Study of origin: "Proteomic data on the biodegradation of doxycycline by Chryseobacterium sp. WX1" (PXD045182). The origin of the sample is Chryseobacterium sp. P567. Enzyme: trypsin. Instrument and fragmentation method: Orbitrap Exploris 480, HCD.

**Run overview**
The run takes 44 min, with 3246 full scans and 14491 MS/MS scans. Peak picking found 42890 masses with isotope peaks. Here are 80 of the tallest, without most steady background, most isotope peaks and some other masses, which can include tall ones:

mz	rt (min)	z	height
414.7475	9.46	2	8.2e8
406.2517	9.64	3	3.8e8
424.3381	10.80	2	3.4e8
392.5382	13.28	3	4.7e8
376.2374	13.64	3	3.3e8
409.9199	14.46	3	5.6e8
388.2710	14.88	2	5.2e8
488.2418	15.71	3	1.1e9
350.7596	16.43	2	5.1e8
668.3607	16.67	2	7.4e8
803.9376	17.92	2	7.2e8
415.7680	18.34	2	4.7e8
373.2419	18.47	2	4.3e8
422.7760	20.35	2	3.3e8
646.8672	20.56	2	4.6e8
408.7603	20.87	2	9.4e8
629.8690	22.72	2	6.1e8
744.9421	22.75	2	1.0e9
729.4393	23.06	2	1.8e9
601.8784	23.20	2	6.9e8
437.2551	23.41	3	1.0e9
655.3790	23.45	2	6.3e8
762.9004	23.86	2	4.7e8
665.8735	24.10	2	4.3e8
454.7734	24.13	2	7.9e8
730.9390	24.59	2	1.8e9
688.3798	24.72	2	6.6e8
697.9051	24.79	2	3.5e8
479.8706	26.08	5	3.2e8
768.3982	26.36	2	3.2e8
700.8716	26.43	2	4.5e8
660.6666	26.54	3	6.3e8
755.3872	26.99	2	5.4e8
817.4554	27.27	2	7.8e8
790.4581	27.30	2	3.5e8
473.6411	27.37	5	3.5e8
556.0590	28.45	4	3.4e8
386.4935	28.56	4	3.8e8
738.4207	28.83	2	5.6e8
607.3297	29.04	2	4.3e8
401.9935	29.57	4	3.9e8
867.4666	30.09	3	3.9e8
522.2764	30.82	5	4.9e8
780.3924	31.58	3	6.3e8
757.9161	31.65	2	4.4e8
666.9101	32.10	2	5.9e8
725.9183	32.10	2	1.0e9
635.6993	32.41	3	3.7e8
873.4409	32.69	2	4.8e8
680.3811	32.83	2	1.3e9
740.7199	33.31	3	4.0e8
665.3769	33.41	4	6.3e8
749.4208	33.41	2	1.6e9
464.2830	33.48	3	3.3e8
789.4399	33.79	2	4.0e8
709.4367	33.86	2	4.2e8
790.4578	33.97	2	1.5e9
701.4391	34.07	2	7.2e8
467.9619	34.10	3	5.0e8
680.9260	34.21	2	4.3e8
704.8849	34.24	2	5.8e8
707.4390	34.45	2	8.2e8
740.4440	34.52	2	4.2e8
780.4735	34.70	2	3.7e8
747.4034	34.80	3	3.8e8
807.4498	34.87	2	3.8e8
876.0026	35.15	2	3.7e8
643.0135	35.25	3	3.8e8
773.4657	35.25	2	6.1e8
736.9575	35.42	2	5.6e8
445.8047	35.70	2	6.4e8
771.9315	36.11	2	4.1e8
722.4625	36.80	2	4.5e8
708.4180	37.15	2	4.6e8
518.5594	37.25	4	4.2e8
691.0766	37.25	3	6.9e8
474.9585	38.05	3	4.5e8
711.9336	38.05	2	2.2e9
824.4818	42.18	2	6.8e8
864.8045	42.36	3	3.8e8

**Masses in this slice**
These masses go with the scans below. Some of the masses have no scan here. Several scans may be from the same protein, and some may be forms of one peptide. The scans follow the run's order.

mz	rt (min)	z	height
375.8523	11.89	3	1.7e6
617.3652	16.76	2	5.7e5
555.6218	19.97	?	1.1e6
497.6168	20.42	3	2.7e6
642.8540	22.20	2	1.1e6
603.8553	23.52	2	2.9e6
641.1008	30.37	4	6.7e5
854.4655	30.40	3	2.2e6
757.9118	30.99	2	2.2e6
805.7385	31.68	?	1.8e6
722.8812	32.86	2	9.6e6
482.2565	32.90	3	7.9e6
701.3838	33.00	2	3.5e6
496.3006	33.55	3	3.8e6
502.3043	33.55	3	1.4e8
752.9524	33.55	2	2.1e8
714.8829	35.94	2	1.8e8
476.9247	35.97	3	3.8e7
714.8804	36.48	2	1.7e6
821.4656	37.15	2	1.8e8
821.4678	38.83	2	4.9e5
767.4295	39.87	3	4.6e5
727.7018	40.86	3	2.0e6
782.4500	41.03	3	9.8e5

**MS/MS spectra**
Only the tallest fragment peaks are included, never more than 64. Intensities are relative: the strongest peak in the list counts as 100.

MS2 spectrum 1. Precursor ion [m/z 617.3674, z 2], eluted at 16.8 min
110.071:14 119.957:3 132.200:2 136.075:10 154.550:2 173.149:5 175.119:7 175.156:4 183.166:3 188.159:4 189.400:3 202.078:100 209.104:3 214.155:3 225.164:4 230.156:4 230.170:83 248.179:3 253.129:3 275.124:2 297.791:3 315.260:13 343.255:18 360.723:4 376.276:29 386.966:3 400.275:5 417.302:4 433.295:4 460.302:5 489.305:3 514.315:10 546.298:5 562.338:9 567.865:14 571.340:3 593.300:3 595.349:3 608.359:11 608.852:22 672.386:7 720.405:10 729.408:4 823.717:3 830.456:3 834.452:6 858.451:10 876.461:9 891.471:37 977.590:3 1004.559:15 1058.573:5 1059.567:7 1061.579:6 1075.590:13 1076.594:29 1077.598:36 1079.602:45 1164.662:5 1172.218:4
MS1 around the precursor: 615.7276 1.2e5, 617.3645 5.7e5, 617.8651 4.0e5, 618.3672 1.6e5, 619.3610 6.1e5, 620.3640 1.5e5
What it could be:
* [+229.1629]-IGNGTGEK[+229.1629] (probable)
Protein: Tetratricopeptide repeat protein (EU348_12335, A0A411DNQ3, Chryseobacterium indologenes)
Ions assigned:
  376.276 y1 +K[+229.1629]
  562.338 y3 +GE
  720.405 y5 +GT
  834.452 y6 +N
  891.471 y7 +G
  343.255 b1 +[+229.1629]-I
  400.275 b2 +G
  514.315 b3 +N
  571.340 b4 +G
  672.386 b5 +T
  729.408 b6 +G
  858.451 b7 +E
  315.260 a1
  830.456 a7
  608.359 precursor-H2O^2+
  608.852 precursor-NH3^2+
  230.170 intact tag

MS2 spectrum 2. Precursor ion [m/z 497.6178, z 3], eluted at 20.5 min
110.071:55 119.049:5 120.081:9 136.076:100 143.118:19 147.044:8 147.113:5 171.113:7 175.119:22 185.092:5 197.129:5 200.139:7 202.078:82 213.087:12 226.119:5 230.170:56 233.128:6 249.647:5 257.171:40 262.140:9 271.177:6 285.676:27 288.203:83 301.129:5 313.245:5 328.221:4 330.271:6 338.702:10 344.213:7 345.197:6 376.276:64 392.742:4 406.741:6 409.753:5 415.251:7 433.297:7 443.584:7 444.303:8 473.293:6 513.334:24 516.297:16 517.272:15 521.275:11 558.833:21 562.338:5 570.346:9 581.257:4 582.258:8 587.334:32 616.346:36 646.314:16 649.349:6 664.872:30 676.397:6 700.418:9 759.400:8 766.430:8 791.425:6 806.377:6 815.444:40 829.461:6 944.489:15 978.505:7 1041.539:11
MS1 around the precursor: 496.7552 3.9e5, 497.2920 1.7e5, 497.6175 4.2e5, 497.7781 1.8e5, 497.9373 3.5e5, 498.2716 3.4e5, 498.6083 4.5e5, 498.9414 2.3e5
What it could be:
* [+229.1629]-NATALDYHK[+229.1629] (confident)
Protein: Tetratricopeptide repeat protein (EU348_12335, A0A411DNQ3, Chryseobacterium indologenes)
Ions assigned:
  376.276 y1 +K[+229.1629]
  513.334 y2 +H
  257.171 y2^2+
  676.397 y3 +Y
  338.702 y3^2+
  791.425 y4 +D
  344.213 b1 +[+229.1629]-N
  415.251 b2 +A
  516.297 b3 +T
  587.334 b4 +A
  700.418 b5 +L
  815.444 b6 +D
  978.505 b7 +Y
  110.071 imm H
  136.076 imm Y
  230.170 intact tag

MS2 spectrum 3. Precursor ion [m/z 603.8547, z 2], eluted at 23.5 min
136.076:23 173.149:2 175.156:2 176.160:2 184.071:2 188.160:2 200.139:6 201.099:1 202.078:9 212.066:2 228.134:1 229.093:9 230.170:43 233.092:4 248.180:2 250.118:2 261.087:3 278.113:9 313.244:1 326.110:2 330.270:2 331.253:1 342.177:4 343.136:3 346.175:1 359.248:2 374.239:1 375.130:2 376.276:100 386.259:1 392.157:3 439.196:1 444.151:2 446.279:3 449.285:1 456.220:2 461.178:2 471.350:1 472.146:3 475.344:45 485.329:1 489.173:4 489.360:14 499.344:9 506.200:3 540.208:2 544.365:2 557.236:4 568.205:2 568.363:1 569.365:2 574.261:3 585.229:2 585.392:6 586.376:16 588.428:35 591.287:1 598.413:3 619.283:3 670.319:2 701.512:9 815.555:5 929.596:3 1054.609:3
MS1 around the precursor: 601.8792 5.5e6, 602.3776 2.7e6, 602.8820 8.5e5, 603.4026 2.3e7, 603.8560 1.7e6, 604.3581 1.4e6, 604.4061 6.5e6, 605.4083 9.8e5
What it could be:
* YNNNLIVK[+229.1629] (confident)
Protein: BON domain-containing protein (EU348_04810, A0A411DJK4, Chryseobacterium indologenes)
Ions assigned:
  376.276 y1 +K[+229.1629]
  475.344 y2 +V
  588.428 y3 +I
  701.512 y4 +L
  815.555 y5 +N
  929.596 y6 +N
  278.113 b2 +YN
  392.157 b3 +N
  506.200 b4 +N
  619.283 b5 +L
  359.248 y1-NH3
  261.087 b2-NH3
  375.130 b3-NH3
  489.173 b4-NH3
  250.118 a2
  591.287 a5
  200.139 NL-CO internal
  201.099 NN-CO internal
  228.134 NL internal
  229.093 NN internal
  342.177 NNL internal
  343.136 NNN internal
  456.220 NNNL internal
  136.076 imm Y
  230.170 intact tag

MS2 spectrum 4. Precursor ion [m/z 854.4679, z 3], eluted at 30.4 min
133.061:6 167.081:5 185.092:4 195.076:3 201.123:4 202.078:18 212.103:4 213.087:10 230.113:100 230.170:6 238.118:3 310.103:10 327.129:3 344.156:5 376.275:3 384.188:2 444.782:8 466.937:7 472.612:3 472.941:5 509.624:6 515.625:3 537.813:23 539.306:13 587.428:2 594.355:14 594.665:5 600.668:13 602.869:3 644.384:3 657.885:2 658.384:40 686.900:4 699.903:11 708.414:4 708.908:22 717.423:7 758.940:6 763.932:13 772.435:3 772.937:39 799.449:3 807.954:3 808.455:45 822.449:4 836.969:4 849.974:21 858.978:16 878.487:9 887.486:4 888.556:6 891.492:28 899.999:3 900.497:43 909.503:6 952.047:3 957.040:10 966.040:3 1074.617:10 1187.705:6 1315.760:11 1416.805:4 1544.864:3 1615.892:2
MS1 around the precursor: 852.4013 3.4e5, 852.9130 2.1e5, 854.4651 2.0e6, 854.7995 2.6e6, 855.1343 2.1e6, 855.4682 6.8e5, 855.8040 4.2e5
What it could be:
* [+229.1629]-K[+229.1629]VSDADLQTQATTIVTSNPN (confident)
Protein: BON domain-containing protein (EU348_04810, A0A411DJK4, Chryseobacterium indologenes)
Ions assigned:
  133.061 y1 +N
  230.113 y2 +P
  344.156 y3 +N
  587.428 b1 +[+229.1629]-K[+229.1629]
  888.556 b4 +VSD
  444.782 b4^2+
  1074.617 b6 +AD
  537.813 b6^2+
  1187.705 b7 +L
  594.355 b7^2+
  1315.760 b8 +Q
  658.384 b8^2+
  1416.805 b9 +T
  708.908 b9^2+
  1544.864 b10 +Q
  772.937 b10^2+
  1615.892 b11 +A
  808.455 b11^2+
  858.978 b12^2+ +T
  909.503 b13^2+ +T
  966.040 b14^2+ +I
  212.103 y2-H2O
  213.087 y2-NH3
  327.129 y3-NH3
  699.903 b9-H2O^2+
  763.932 b10-H2O^2+
  799.449 b11-H2O^2+
  849.974 b12-H2O^2+
  900.497 b13-H2O^2+
  957.040 b14-H2O^2+
  201.123 VT internal
  230.170 intact tag

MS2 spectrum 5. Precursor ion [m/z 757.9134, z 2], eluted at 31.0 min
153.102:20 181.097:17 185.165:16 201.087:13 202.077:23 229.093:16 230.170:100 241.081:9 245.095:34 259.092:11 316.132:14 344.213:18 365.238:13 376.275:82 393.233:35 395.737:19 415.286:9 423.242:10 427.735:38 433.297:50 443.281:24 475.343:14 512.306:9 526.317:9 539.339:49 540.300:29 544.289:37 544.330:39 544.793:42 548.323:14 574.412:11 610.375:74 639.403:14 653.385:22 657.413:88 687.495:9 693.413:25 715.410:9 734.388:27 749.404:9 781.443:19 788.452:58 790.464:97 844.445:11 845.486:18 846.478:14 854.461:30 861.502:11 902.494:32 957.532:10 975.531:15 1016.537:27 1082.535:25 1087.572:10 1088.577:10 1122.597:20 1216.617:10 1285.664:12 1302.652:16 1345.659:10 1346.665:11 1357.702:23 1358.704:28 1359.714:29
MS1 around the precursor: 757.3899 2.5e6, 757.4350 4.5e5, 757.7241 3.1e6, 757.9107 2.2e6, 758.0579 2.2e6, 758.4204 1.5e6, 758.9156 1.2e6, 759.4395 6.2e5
What it could be:
* [+229.1629]-YFLQGEDGK[+229.1629] (probable)
Protein: Tetratricopeptide repeat protein (EU348_12335, A0A411DNQ3, Chryseobacterium indologenes)
Ions assigned:
  376.275 y1 +K[+229.1629]
  433.297 y2 +G
  548.323 y3 +D
  734.388 y5 +GE
  975.531 y7 +LQ
  1122.597 y8 +F
  393.233 b1 +[+229.1629]-Y
  540.300 b2 +F
  653.385 b3 +L
  781.443 b4 +Q
  1082.535 b7 +GED
  415.286 y2-H2O
  365.238 a1
  512.306 a2
  749.404 precursor-NH3^2+
  230.170 intact tag
Further peaks fit a co-eluting peptide: [+229.1629]-NVTLMGGNAEEAPM[+15.9949]AYK[+229.1629], 3+, precursor 757.39. Ions: b2 443.281, y2 539.339, b3 544.330, y3 610.375, b4 657.413, b5 788.452, y5 854.461, b7 902.494, b8 1016.537, b9 1087.572, b10 1216.617, b11 1345.659

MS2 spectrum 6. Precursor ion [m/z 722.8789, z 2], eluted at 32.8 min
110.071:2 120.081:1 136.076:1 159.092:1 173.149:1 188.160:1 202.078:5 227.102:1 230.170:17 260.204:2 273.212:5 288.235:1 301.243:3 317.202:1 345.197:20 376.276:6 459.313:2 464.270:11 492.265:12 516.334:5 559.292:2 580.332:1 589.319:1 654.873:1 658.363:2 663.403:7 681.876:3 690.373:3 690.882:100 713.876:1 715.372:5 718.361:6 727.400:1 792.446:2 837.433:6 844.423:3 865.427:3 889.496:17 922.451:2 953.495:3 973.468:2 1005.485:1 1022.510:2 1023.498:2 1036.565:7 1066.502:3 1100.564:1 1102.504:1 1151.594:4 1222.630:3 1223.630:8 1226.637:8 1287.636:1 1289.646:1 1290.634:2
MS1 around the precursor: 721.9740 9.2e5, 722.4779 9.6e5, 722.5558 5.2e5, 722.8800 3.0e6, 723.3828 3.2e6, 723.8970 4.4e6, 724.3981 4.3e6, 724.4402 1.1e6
What it could be:
* [+229.1629]-DFPEFGM[+15.9949]K[+229.1629] (confident)
Protein: 2,3-bisphosphoglycerate-independent phosphoglycerate mutase (gpmI, A0A411DTC7, Chryseobacterium indologenes)
Ions assigned:
  376.276 y1 +K[+229.1629]
  580.332 y3 +GM[+15.9949]
  727.400 y4 +F
  953.495 y6 +PE
  1100.564 y7 +F
  345.197 b1 +[+229.1629]-D
  492.265 b2 +F
  589.319 b3 +P
  718.361 b4 +E
  865.427 b5 +F
  922.451 b6 +G
  459.313 y2-CH4SO
  516.334 y3-CH4SO
  663.403 y4-CH4SO
  792.446 y5-CH4SO
  889.496 y6-CH4SO
  1036.565 y7-CH4SO
  1005.485 b7-CH4SO
  317.202 a1
  464.270 a2
  837.433 a5
  690.882 precursor-CH4SO^2+
  713.876 precursor-H2O^2+
  120.081 imm F
  230.170 intact tag

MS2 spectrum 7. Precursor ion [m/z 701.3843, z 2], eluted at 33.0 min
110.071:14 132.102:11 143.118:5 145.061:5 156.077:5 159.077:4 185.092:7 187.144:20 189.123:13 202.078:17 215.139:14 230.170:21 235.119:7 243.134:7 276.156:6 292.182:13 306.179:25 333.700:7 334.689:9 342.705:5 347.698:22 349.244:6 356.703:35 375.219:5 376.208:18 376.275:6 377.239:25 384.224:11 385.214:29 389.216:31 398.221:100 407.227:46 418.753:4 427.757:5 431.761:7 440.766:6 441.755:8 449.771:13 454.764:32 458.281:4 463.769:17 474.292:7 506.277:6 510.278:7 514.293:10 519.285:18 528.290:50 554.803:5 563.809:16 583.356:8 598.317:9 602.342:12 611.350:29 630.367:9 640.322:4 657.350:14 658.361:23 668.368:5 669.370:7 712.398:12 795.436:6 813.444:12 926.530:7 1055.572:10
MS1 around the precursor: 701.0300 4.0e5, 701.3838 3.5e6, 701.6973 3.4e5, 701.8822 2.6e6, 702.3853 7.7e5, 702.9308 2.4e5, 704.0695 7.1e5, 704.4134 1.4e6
What it could be:
* [+229.1629]-FPHTTLEASGL (confident)
Protein: 2,3-bisphosphoglycerate-independent phosphoglycerate mutase (gpmI, A0A411DTC7, Chryseobacterium indologenes)
Ions assigned:
  132.102 y1 +L
  189.123 y2 +G
  276.156 y3 +S
  377.239 b1 +[+229.1629]-F
  474.292 b2 +P
  611.350 b3 +H
  712.398 b4 +T
  813.444 b5 +T
  407.227 b5^2+
  926.530 b6 +L
  463.769 b6^2+
  1055.572 b7 +E
  528.290 b7^2+
  563.809 b8^2+ +A
  795.436 b5-H2O
  398.221 b5-H2O^2+
  454.764 b6-H2O^2+
  519.285 b7-H2O^2+
  554.803 b8-H2O^2+
  598.317 b9-H2O^2+
  349.244 a1
  583.356 a3
  145.061 SG internal
  159.077 AS internal
  187.144 TL-CO internal
  215.139 TL internal
  235.119 PH internal
  243.134 LE internal
  110.071 imm H
  230.170 intact tag

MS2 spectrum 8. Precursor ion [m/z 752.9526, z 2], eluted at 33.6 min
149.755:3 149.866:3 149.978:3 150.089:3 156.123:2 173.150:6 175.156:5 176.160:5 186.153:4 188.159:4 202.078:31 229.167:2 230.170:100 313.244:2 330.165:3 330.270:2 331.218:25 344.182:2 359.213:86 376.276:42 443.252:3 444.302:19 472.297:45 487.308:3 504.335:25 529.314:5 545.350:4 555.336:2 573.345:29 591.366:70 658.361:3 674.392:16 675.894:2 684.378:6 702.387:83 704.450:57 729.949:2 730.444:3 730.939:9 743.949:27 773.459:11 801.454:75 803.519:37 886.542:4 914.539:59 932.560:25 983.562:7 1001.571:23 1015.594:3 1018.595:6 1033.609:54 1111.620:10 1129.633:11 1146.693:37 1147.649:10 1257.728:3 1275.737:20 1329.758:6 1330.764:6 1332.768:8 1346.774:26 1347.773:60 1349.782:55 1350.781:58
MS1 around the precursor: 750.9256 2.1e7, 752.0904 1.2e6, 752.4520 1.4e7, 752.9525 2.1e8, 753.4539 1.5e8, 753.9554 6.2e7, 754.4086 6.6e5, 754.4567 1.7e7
What it could be:
* [+229.1629]-EITEVLSQK[+229.1629] (confident)
Protein: 2,3-bisphosphoglycerate-independent phosphoglycerate mutase (gpmI, A0A411DTC7, Chryseobacterium indologenes)
Ions assigned:
  376.276 y1 +K[+229.1629]
  504.335 y2 +Q
  591.366 y3 +S
  704.450 y4 +L
  803.519 y5 +V
  932.560 y6 +E
  1033.609 y7 +T
  1146.693 y8 +I
  359.213 b1 +[+229.1629]-E
  472.297 b2 +I
  573.345 b3 +T
  702.387 b4 +E
  801.454 b5 +V
  914.539 b6 +L
  1001.571 b7 +S
  1129.633 b8 +Q
  487.308 y2-NH3
  1015.594 y7-H2O
  555.336 b3-H2O
  684.378 b4-H2O
  983.562 b7-H2O
  1111.620 b8-H2O
  331.218 a1
  444.302 a2
  545.350 a3
  674.392 a4
  773.459 a5
  886.542 a6
  743.949 precursor-H2O^2+
  330.165 TEV internal
  344.182 ITE internal
  443.252 ITEV internal
  230.170 intact tag

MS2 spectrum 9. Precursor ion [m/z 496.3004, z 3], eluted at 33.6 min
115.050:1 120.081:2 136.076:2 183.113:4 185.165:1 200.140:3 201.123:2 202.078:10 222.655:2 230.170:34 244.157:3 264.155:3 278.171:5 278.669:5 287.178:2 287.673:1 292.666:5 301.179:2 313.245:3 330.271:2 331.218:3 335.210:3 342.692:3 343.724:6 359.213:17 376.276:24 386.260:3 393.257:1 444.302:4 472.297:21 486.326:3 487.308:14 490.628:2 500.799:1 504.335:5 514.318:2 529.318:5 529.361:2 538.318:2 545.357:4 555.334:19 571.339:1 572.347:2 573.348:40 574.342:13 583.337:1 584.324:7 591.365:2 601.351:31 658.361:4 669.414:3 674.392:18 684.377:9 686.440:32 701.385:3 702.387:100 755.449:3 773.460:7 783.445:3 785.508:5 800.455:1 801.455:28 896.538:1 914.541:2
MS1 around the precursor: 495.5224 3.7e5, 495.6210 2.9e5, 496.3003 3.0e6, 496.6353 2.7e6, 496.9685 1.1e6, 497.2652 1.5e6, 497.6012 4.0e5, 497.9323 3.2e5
Compared with scan 8, this peptide measures about 18.01 Da lighter. Recurring here: scan 8's b1, b2, b3, b4, b5, b6, y1 and y2. Moved by the same mass: scan 8's y4 to 686.440, y5 to 785.508.
What it could be:
* [+229.1629]-EITEVLS[-18.0106]QK[+229.1629] (likely)
Protein: 2,3-bisphosphoglycerate-independent phosphoglycerate mutase (gpmI, A0A411DTC7, Chryseobacterium indologenes), if the peptide is right
Ions assigned:
  376.276 y1 +K[+229.1629]
  504.335 y2 +Q
  287.178 y3^2+ +S[-18.0106]
  686.440 y4 +L
  343.724 y4^2+
  785.508 y5 +V
  393.257 y5^2+
  359.213 b1 +[+229.1629]-E
  472.297 b2 +I
  573.348 b3 +T
  702.387 b4 +E
  801.455 b5 +V
  914.541 b6 +L
  486.326 y2-H2O
  487.308 y2-NH3
  244.157 y2-NH3^2+
  278.669 y3-NH3^2+
  669.414 y4-NH3
  335.210 y4-NH3^2+
  555.334 b3-H2O
  684.377 b4-H2O
  783.445 b5-H2O
  896.538 b6-H2O
  331.218 a1
  444.302 a2
  674.392 a4
  773.460 a5
  490.628 precursor-NH3^3+
  183.113 LS[-18.0106] internal
  230.170 intact tag

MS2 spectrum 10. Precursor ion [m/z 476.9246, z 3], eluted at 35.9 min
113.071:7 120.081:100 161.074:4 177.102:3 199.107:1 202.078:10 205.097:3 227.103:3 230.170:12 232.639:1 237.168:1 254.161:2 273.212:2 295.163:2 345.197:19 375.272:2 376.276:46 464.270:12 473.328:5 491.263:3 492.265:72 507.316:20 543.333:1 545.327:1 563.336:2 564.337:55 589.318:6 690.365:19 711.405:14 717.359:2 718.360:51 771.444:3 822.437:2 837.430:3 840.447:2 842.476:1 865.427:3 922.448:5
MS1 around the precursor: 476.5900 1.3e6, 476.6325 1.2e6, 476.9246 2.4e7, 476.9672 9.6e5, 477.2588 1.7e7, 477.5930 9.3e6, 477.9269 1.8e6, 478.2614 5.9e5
Compared with scan 6, the neutral mass is about 15.99 Da lighter. The peaks in common include that scan's b1, b2, b3, b4, b5, b6 and y1. Moved by the same mass: that scan's y3 to 564.337, y4 to 711.405.
What it could be:
* [+229.1629]-DFPEFGMK[+229.1629] (confident)
Protein: 2,3-bisphosphoglycerate-independent phosphoglycerate mutase (gpmI, A0A411DTC7, Chryseobacterium indologenes)
Ions assigned:
  376.276 y1 +K[+229.1629]
  507.316 y2 +M
  254.161 y2^2+
  564.337 y3 +G
  711.405 y4 +F
  840.447 y5 +E
  345.197 b1 +[+229.1629]-D
  492.265 b2 +F
  589.318 b3 +P
  718.360 b4 +E
  865.427 b5 +F
  922.448 b6 +G
  822.437 y5-H2O
  464.270 a2
  690.365 a4
  837.430 a5
  177.102 FG-CO internal
  199.107 PE-CO internal
  205.097 FG internal
  227.103 PE internal
  120.081 imm F
  230.170 intact tag

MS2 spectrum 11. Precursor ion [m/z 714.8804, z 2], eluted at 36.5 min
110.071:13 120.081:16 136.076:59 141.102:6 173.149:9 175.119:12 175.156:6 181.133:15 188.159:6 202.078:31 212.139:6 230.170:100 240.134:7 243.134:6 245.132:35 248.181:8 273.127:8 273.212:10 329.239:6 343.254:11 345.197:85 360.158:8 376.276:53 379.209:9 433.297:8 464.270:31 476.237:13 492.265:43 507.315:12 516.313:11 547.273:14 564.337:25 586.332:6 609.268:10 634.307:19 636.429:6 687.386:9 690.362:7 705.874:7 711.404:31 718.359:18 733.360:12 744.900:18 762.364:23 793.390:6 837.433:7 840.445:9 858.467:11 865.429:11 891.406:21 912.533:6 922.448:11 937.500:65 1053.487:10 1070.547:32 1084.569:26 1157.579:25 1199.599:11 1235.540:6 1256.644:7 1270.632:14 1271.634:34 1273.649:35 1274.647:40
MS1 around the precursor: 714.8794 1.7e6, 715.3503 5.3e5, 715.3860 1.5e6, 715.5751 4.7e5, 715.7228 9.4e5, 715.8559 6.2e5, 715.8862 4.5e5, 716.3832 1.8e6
The same neutral mass as scan 10, at another charge. Shared peaks include that scan's b4, b5, b6, y1, y2, y3, y4 and y5.
What it could be:
* [+229.1629]-DFPEFGMK[+229.1629] (confident)
Protein: 2,3-bisphosphoglycerate-independent phosphoglycerate mutase (gpmI, A0A411DTC7, Chryseobacterium indologenes)
Ions assigned:
  376.276 y1 +K[+229.1629]
  507.315 y2 +M
  564.337 y3 +G
  711.404 y4 +F
  840.445 y5 +E
  937.500 y6 +P
  1084.569 y7 +F
  345.197 b1 +[+229.1629]-D
  492.265 b2 +F
  718.359 b4 +PE
  865.429 b5 +F
  922.448 b6 +G
  1053.487 b7 +M
  464.270 a2
  690.362 a4
  837.433 a5
  705.874 precursor-H2O^2+
  120.081 imm F
  230.170 intact tag

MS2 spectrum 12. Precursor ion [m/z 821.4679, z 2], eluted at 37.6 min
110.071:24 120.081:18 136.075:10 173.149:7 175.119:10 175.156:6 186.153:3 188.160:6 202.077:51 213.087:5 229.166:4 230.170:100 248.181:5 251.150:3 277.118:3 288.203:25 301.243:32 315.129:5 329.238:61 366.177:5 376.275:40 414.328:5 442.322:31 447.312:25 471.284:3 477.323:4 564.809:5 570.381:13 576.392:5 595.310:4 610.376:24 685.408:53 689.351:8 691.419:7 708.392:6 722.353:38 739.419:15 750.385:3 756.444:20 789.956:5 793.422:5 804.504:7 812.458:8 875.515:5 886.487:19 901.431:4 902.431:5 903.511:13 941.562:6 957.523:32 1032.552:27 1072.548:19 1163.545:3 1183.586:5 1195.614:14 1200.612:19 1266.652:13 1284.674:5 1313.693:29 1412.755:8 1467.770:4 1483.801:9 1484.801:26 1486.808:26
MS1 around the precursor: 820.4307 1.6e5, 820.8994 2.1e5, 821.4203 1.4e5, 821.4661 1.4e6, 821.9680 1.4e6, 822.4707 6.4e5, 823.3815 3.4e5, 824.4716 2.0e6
What it could be:
* [+229.1629]-VIQDAFEYAK[+229.1629] (confident)
Protein: 2,3-bisphosphoglycerate-independent phosphoglycerate mutase (gpmI, A0A411DTC7, Chryseobacterium indologenes)
Ions assigned:
  376.275 y1 +K[+229.1629]
  447.312 y2 +A
  610.376 y3 +Y
  739.419 y4 +E
  886.487 y5 +F
  957.523 y6 +A
  1072.548 y7 +D
  1200.612 y8 +Q
  1313.693 y9 +I
  329.238 b1 +[+229.1629]-V
  442.322 b2 +I
  570.381 b3 +Q
  685.408 b4 +D
  756.444 b5 +A
  903.511 b6 +F
  1032.552 b7 +E
  1195.614 b8 +Y
  1266.652 b9 +A
  1183.586 y8-NH3
  301.243 a1
  414.328 a2
  875.515 a6
  812.458 precursor-H2O^2+
  277.118 FE internal
  315.129 QDA internal
  120.081 imm F
  136.075 imm Y
  230.170 intact tag

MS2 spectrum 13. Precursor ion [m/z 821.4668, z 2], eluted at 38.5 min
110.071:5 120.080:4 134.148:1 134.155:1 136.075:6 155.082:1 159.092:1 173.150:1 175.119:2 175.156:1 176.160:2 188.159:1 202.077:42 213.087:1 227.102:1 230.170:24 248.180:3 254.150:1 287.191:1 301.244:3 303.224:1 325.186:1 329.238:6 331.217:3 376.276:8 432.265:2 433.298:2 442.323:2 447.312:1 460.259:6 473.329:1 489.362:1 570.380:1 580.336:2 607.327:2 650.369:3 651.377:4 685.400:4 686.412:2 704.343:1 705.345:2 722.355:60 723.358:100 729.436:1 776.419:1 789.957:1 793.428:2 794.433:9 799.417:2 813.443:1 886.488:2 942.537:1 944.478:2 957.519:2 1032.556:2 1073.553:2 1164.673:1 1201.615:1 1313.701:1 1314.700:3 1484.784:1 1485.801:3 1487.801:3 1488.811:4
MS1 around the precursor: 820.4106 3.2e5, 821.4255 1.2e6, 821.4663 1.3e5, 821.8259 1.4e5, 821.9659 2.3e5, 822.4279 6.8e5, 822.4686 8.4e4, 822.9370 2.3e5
Same precursor as scan 12. Recurring here: scan 12's b2, b3, b7, y1, y2, y5, y6 and y9.
What it could be:
* [+229.1629]-VIQDAFEYAK[+229.1629] (probable)
Protein: 2,3-bisphosphoglycerate-independent phosphoglycerate mutase (gpmI, A0A411DTC7, Chryseobacterium indologenes)
Ions assigned:
  376.276 y1 +K[+229.1629]
  447.312 y2 +A
  886.488 y5 +FEY
  957.519 y6 +A
  1313.701 y9 +IQD
  329.238 b1 +[+229.1629]-V
  442.323 b2 +I
  570.380 b3 +Q
  1032.556 b7
  301.244 a1
  120.080 imm F
  136.075 imm Y
  230.170 intact tag

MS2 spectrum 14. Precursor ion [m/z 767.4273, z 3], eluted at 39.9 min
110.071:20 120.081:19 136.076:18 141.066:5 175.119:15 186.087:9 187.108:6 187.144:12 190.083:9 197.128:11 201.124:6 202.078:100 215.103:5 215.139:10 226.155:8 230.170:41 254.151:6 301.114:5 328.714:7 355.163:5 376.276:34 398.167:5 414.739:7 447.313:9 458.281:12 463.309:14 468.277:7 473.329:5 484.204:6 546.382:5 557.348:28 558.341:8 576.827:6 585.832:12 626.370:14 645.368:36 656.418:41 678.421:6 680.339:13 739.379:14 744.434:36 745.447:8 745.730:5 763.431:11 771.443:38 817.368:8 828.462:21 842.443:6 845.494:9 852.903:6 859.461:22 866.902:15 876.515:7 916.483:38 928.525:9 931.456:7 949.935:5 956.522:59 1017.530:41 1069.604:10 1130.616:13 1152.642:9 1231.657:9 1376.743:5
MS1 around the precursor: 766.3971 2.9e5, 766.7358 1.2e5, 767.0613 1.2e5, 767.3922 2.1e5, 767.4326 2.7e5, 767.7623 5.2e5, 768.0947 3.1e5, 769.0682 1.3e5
What it could be:
* [+229.1629]-VEVVN[+0.9840]GQLTLTGN[+0.9840]VSALQAR (confident)
Protein: BON domain-containing protein (EU348_04810, A0A411DJK4, Chryseobacterium indologenes)
Ions assigned:
  175.119 y1 +R
  645.368 y6
  744.434 y7 +V
  859.461 y8 +N[+0.9840]
  916.483 y9 +G
  1017.530 y10 +T
  1130.616 y11 +L
  1231.657 y12 +T
  458.281 b2 +[+229.1629]-VE
  557.348 b3 +V
  656.418 b4 +V
  771.443 b5 +N[+0.9840]
  828.462 b6 +G
  956.522 b7 +Q
  1069.604 b8 +L
  842.443 y8-NH3
  1152.642 b9-H2O
  928.525 a7
  186.087 GQ internal
  187.108 VS internal
  187.144 LT-CO internal
  197.128 LT-H2O internal
  215.103 VN[+0.9840] internal
  215.139 LT internal
  301.114 N[+0.9840]GQ internal
  230.170 intact tag

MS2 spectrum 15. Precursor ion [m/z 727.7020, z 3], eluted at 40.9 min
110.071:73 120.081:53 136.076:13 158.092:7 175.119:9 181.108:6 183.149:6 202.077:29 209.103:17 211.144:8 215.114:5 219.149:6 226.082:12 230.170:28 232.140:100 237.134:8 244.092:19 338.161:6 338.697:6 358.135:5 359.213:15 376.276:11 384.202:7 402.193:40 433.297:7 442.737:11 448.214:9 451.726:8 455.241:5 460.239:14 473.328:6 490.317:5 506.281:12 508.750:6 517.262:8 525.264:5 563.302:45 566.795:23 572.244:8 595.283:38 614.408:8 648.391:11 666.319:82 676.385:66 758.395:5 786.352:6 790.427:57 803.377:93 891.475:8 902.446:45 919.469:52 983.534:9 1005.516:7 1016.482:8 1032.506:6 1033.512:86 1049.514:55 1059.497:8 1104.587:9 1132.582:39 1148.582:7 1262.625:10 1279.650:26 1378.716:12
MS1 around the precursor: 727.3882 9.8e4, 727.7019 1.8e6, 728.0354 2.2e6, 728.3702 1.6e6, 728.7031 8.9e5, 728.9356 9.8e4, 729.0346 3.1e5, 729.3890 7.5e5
What it could be:
* [+229.1629]-EFGLNENVFVHAFTDGR (confident)
Protein: 2,3-bisphosphoglycerate-independent phosphoglycerate mutase (gpmI, A0A411DTC7, Chryseobacterium indologenes)
Ions assigned:
  175.119 y1 +R
  232.140 y2 +G
  448.214 y4 +TD
  595.283 y5 +F
  666.319 y6 +A
  803.377 y7 +H
  402.193 y7^2+
  902.446 y8 +V
  451.726 y8^2+
  1049.514 y9 +F
  525.264 y9^2+
  1148.582 y10 +V
  1262.625 y11 +N
  359.213 b1 +[+229.1629]-E
  506.281 b2 +F
  563.302 b3 +G
  676.385 b4 +L
  790.427 b5 +N
  919.469 b6 +E
  1033.512 b7 +N
  1132.582 b8 +V
  1279.650 b9 +F
  1378.716 b10 +V
  758.395 b11^2+ +H
  158.092 y1-NH3
  215.114 y2-NH3
  786.352 y7-NH3
  1016.482 b7-NH3
  648.391 a4
  891.475 a6
  1005.516 a7
  1104.587 a8
  181.108 HA-CO internal
  209.103 HA internal
  226.082 NE-H2O internal
  237.134 VH internal
  244.092 NE internal
  358.135 NEN internal
  384.202 FVH internal
  455.241 FVHA internal
  110.071 imm H
  120.081 imm F
  230.170 intact tag

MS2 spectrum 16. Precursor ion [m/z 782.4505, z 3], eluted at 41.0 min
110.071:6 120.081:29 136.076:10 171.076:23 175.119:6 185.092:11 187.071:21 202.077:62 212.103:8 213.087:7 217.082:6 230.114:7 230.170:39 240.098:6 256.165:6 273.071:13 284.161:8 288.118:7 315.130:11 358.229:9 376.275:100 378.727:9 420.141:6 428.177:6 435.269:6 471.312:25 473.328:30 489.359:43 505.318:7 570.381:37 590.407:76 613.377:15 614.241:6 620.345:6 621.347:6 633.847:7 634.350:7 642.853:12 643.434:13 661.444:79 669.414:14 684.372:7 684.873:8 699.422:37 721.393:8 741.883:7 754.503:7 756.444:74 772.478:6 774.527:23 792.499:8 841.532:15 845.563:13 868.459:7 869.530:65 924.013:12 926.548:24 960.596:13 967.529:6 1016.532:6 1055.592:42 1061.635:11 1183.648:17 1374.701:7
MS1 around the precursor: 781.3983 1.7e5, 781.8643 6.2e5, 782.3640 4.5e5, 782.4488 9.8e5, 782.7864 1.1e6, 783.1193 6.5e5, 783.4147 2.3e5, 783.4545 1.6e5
What it could be:
* [+229.1629]-GALVEGIGEQTTDALATIK[+229.1629] (confident)
Protein: 2,3-bisphosphoglycerate-independent phosphoglycerate mutase (gpmI, A0A411DTC7, Chryseobacterium indologenes)
Ions assigned:
  376.275 y1 +K[+229.1629]
  489.359 y2 +I
  590.407 y3 +T
  661.444 y4 +A
  774.527 y5 +L
  845.563 y6 +A
  960.596 y7 +D
  1061.635 y8 +T
  358.229 b2 +[+229.1629]-GA
  471.312 b3 +L
  570.381 b4 +V
  699.422 b5 +E
  756.444 b6 +G
  869.530 b7 +I
  926.548 b8 +G
  1055.592 b9 +E
  1183.648 b10 +Q
  643.434 y4-H2O
  841.532 a7
  187.071 EG internal
  212.103 QT-H2O internal
  217.082 TD internal
  230.114 QT internal
  256.165 ALA internal
  288.118 TDA internal
  315.130 GEQ internal
  230.170 intact tag

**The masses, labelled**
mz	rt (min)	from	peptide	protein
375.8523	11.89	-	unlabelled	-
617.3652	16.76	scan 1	[+229.1629]-IGNGTGEK[+229.1629]	Tetratricopeptide repeat protein (A0A411DNQ3)
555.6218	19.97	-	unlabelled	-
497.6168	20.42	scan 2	[+229.1629]-NATALDYHK[+229.1629]	Tetratricopeptide repeat protein (A0A411DNQ3)
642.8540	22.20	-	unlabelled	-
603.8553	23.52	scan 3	YNNNLIVK[+229.1629]	BON domain-containing protein (A0A411DJK4)
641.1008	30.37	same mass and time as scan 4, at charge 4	[+229.1629]-K[+229.1629]VSDADLQTQATTIVTSNPN	BON domain-containing protein (A0A411DJK4)
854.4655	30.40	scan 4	[+229.1629]-K[+229.1629]VSDADLQTQATTIVTSNPN	BON domain-containing protein (A0A411DJK4)
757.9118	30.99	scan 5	[+229.1629]-YFLQGEDGK[+229.1629]	Tetratricopeptide repeat protein (A0A411DNQ3)
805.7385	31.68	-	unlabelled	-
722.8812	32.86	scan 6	[+229.1629]-DFPEFGM[+15.9949]K[+229.1629]	gpmI
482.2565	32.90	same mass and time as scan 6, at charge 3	[+229.1629]-DFPEFGM[+15.9949]K[+229.1629]	gpmI
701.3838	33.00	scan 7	[+229.1629]-FPHTTLEASGL	gpmI
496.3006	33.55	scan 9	[+229.1629]-EITEVLS[-18.0106]QK[+229.1629] (uncertain)	gpmI, if the peptide is right
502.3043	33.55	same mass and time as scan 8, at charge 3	[+229.1629]-EITEVLSQK[+229.1629]	gpmI
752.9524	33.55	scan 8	[+229.1629]-EITEVLSQK[+229.1629]	gpmI
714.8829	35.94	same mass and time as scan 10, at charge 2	[+229.1629]-DFPEFGMK[+229.1629]	gpmI
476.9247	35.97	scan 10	[+229.1629]-DFPEFGMK[+229.1629]	gpmI
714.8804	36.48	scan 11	[+229.1629]-DFPEFGMK[+229.1629]	gpmI
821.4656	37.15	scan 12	[+229.1629]-VIQDAFEYAK[+229.1629]	gpmI
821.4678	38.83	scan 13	[+229.1629]-VIQDAFEYAK[+229.1629]	gpmI
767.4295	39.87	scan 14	[+229.1629]-VEVVN[+0.9840]GQLTLTGN[+0.9840]VSALQAR	BON domain-containing protein (A0A411DJK4)
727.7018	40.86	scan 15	[+229.1629]-EFGLNENVFVHAFTDGR	gpmI
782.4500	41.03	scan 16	[+229.1629]-GALVEGIGEQTTDALATIK[+229.1629]	gpmI

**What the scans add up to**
- Scans 1, 2 and 5: 3 peptides of Tetratricopeptide repeat protein (EU348_12335, A0A411DNQ3, Chryseobacterium indologenes). These scans cover residues 159-167, 555-563 and 729-736 of its 906 residues.
- Scans 3, 4 and 14: 3 peptides of BON domain-containing protein (EU348_04810, A0A411DJK4, Chryseobacterium indologenes). These scans cover residues 24-43, 122-141 and 155-162 of its 162 residues.
- Scans 6, 7, 8, 10, 11, 12, 13, 15 and 16: 6 peptides of 2,3-bisphosphoglycerate-independent phosphoglycerate mutase (gpmI, A0A411DTC7, Chryseobacterium indologenes). These scans cover residues 39-49, 95-104, 137-153, 202-220 and 270-286 of its 513 residues. Scan 9 may belong here too.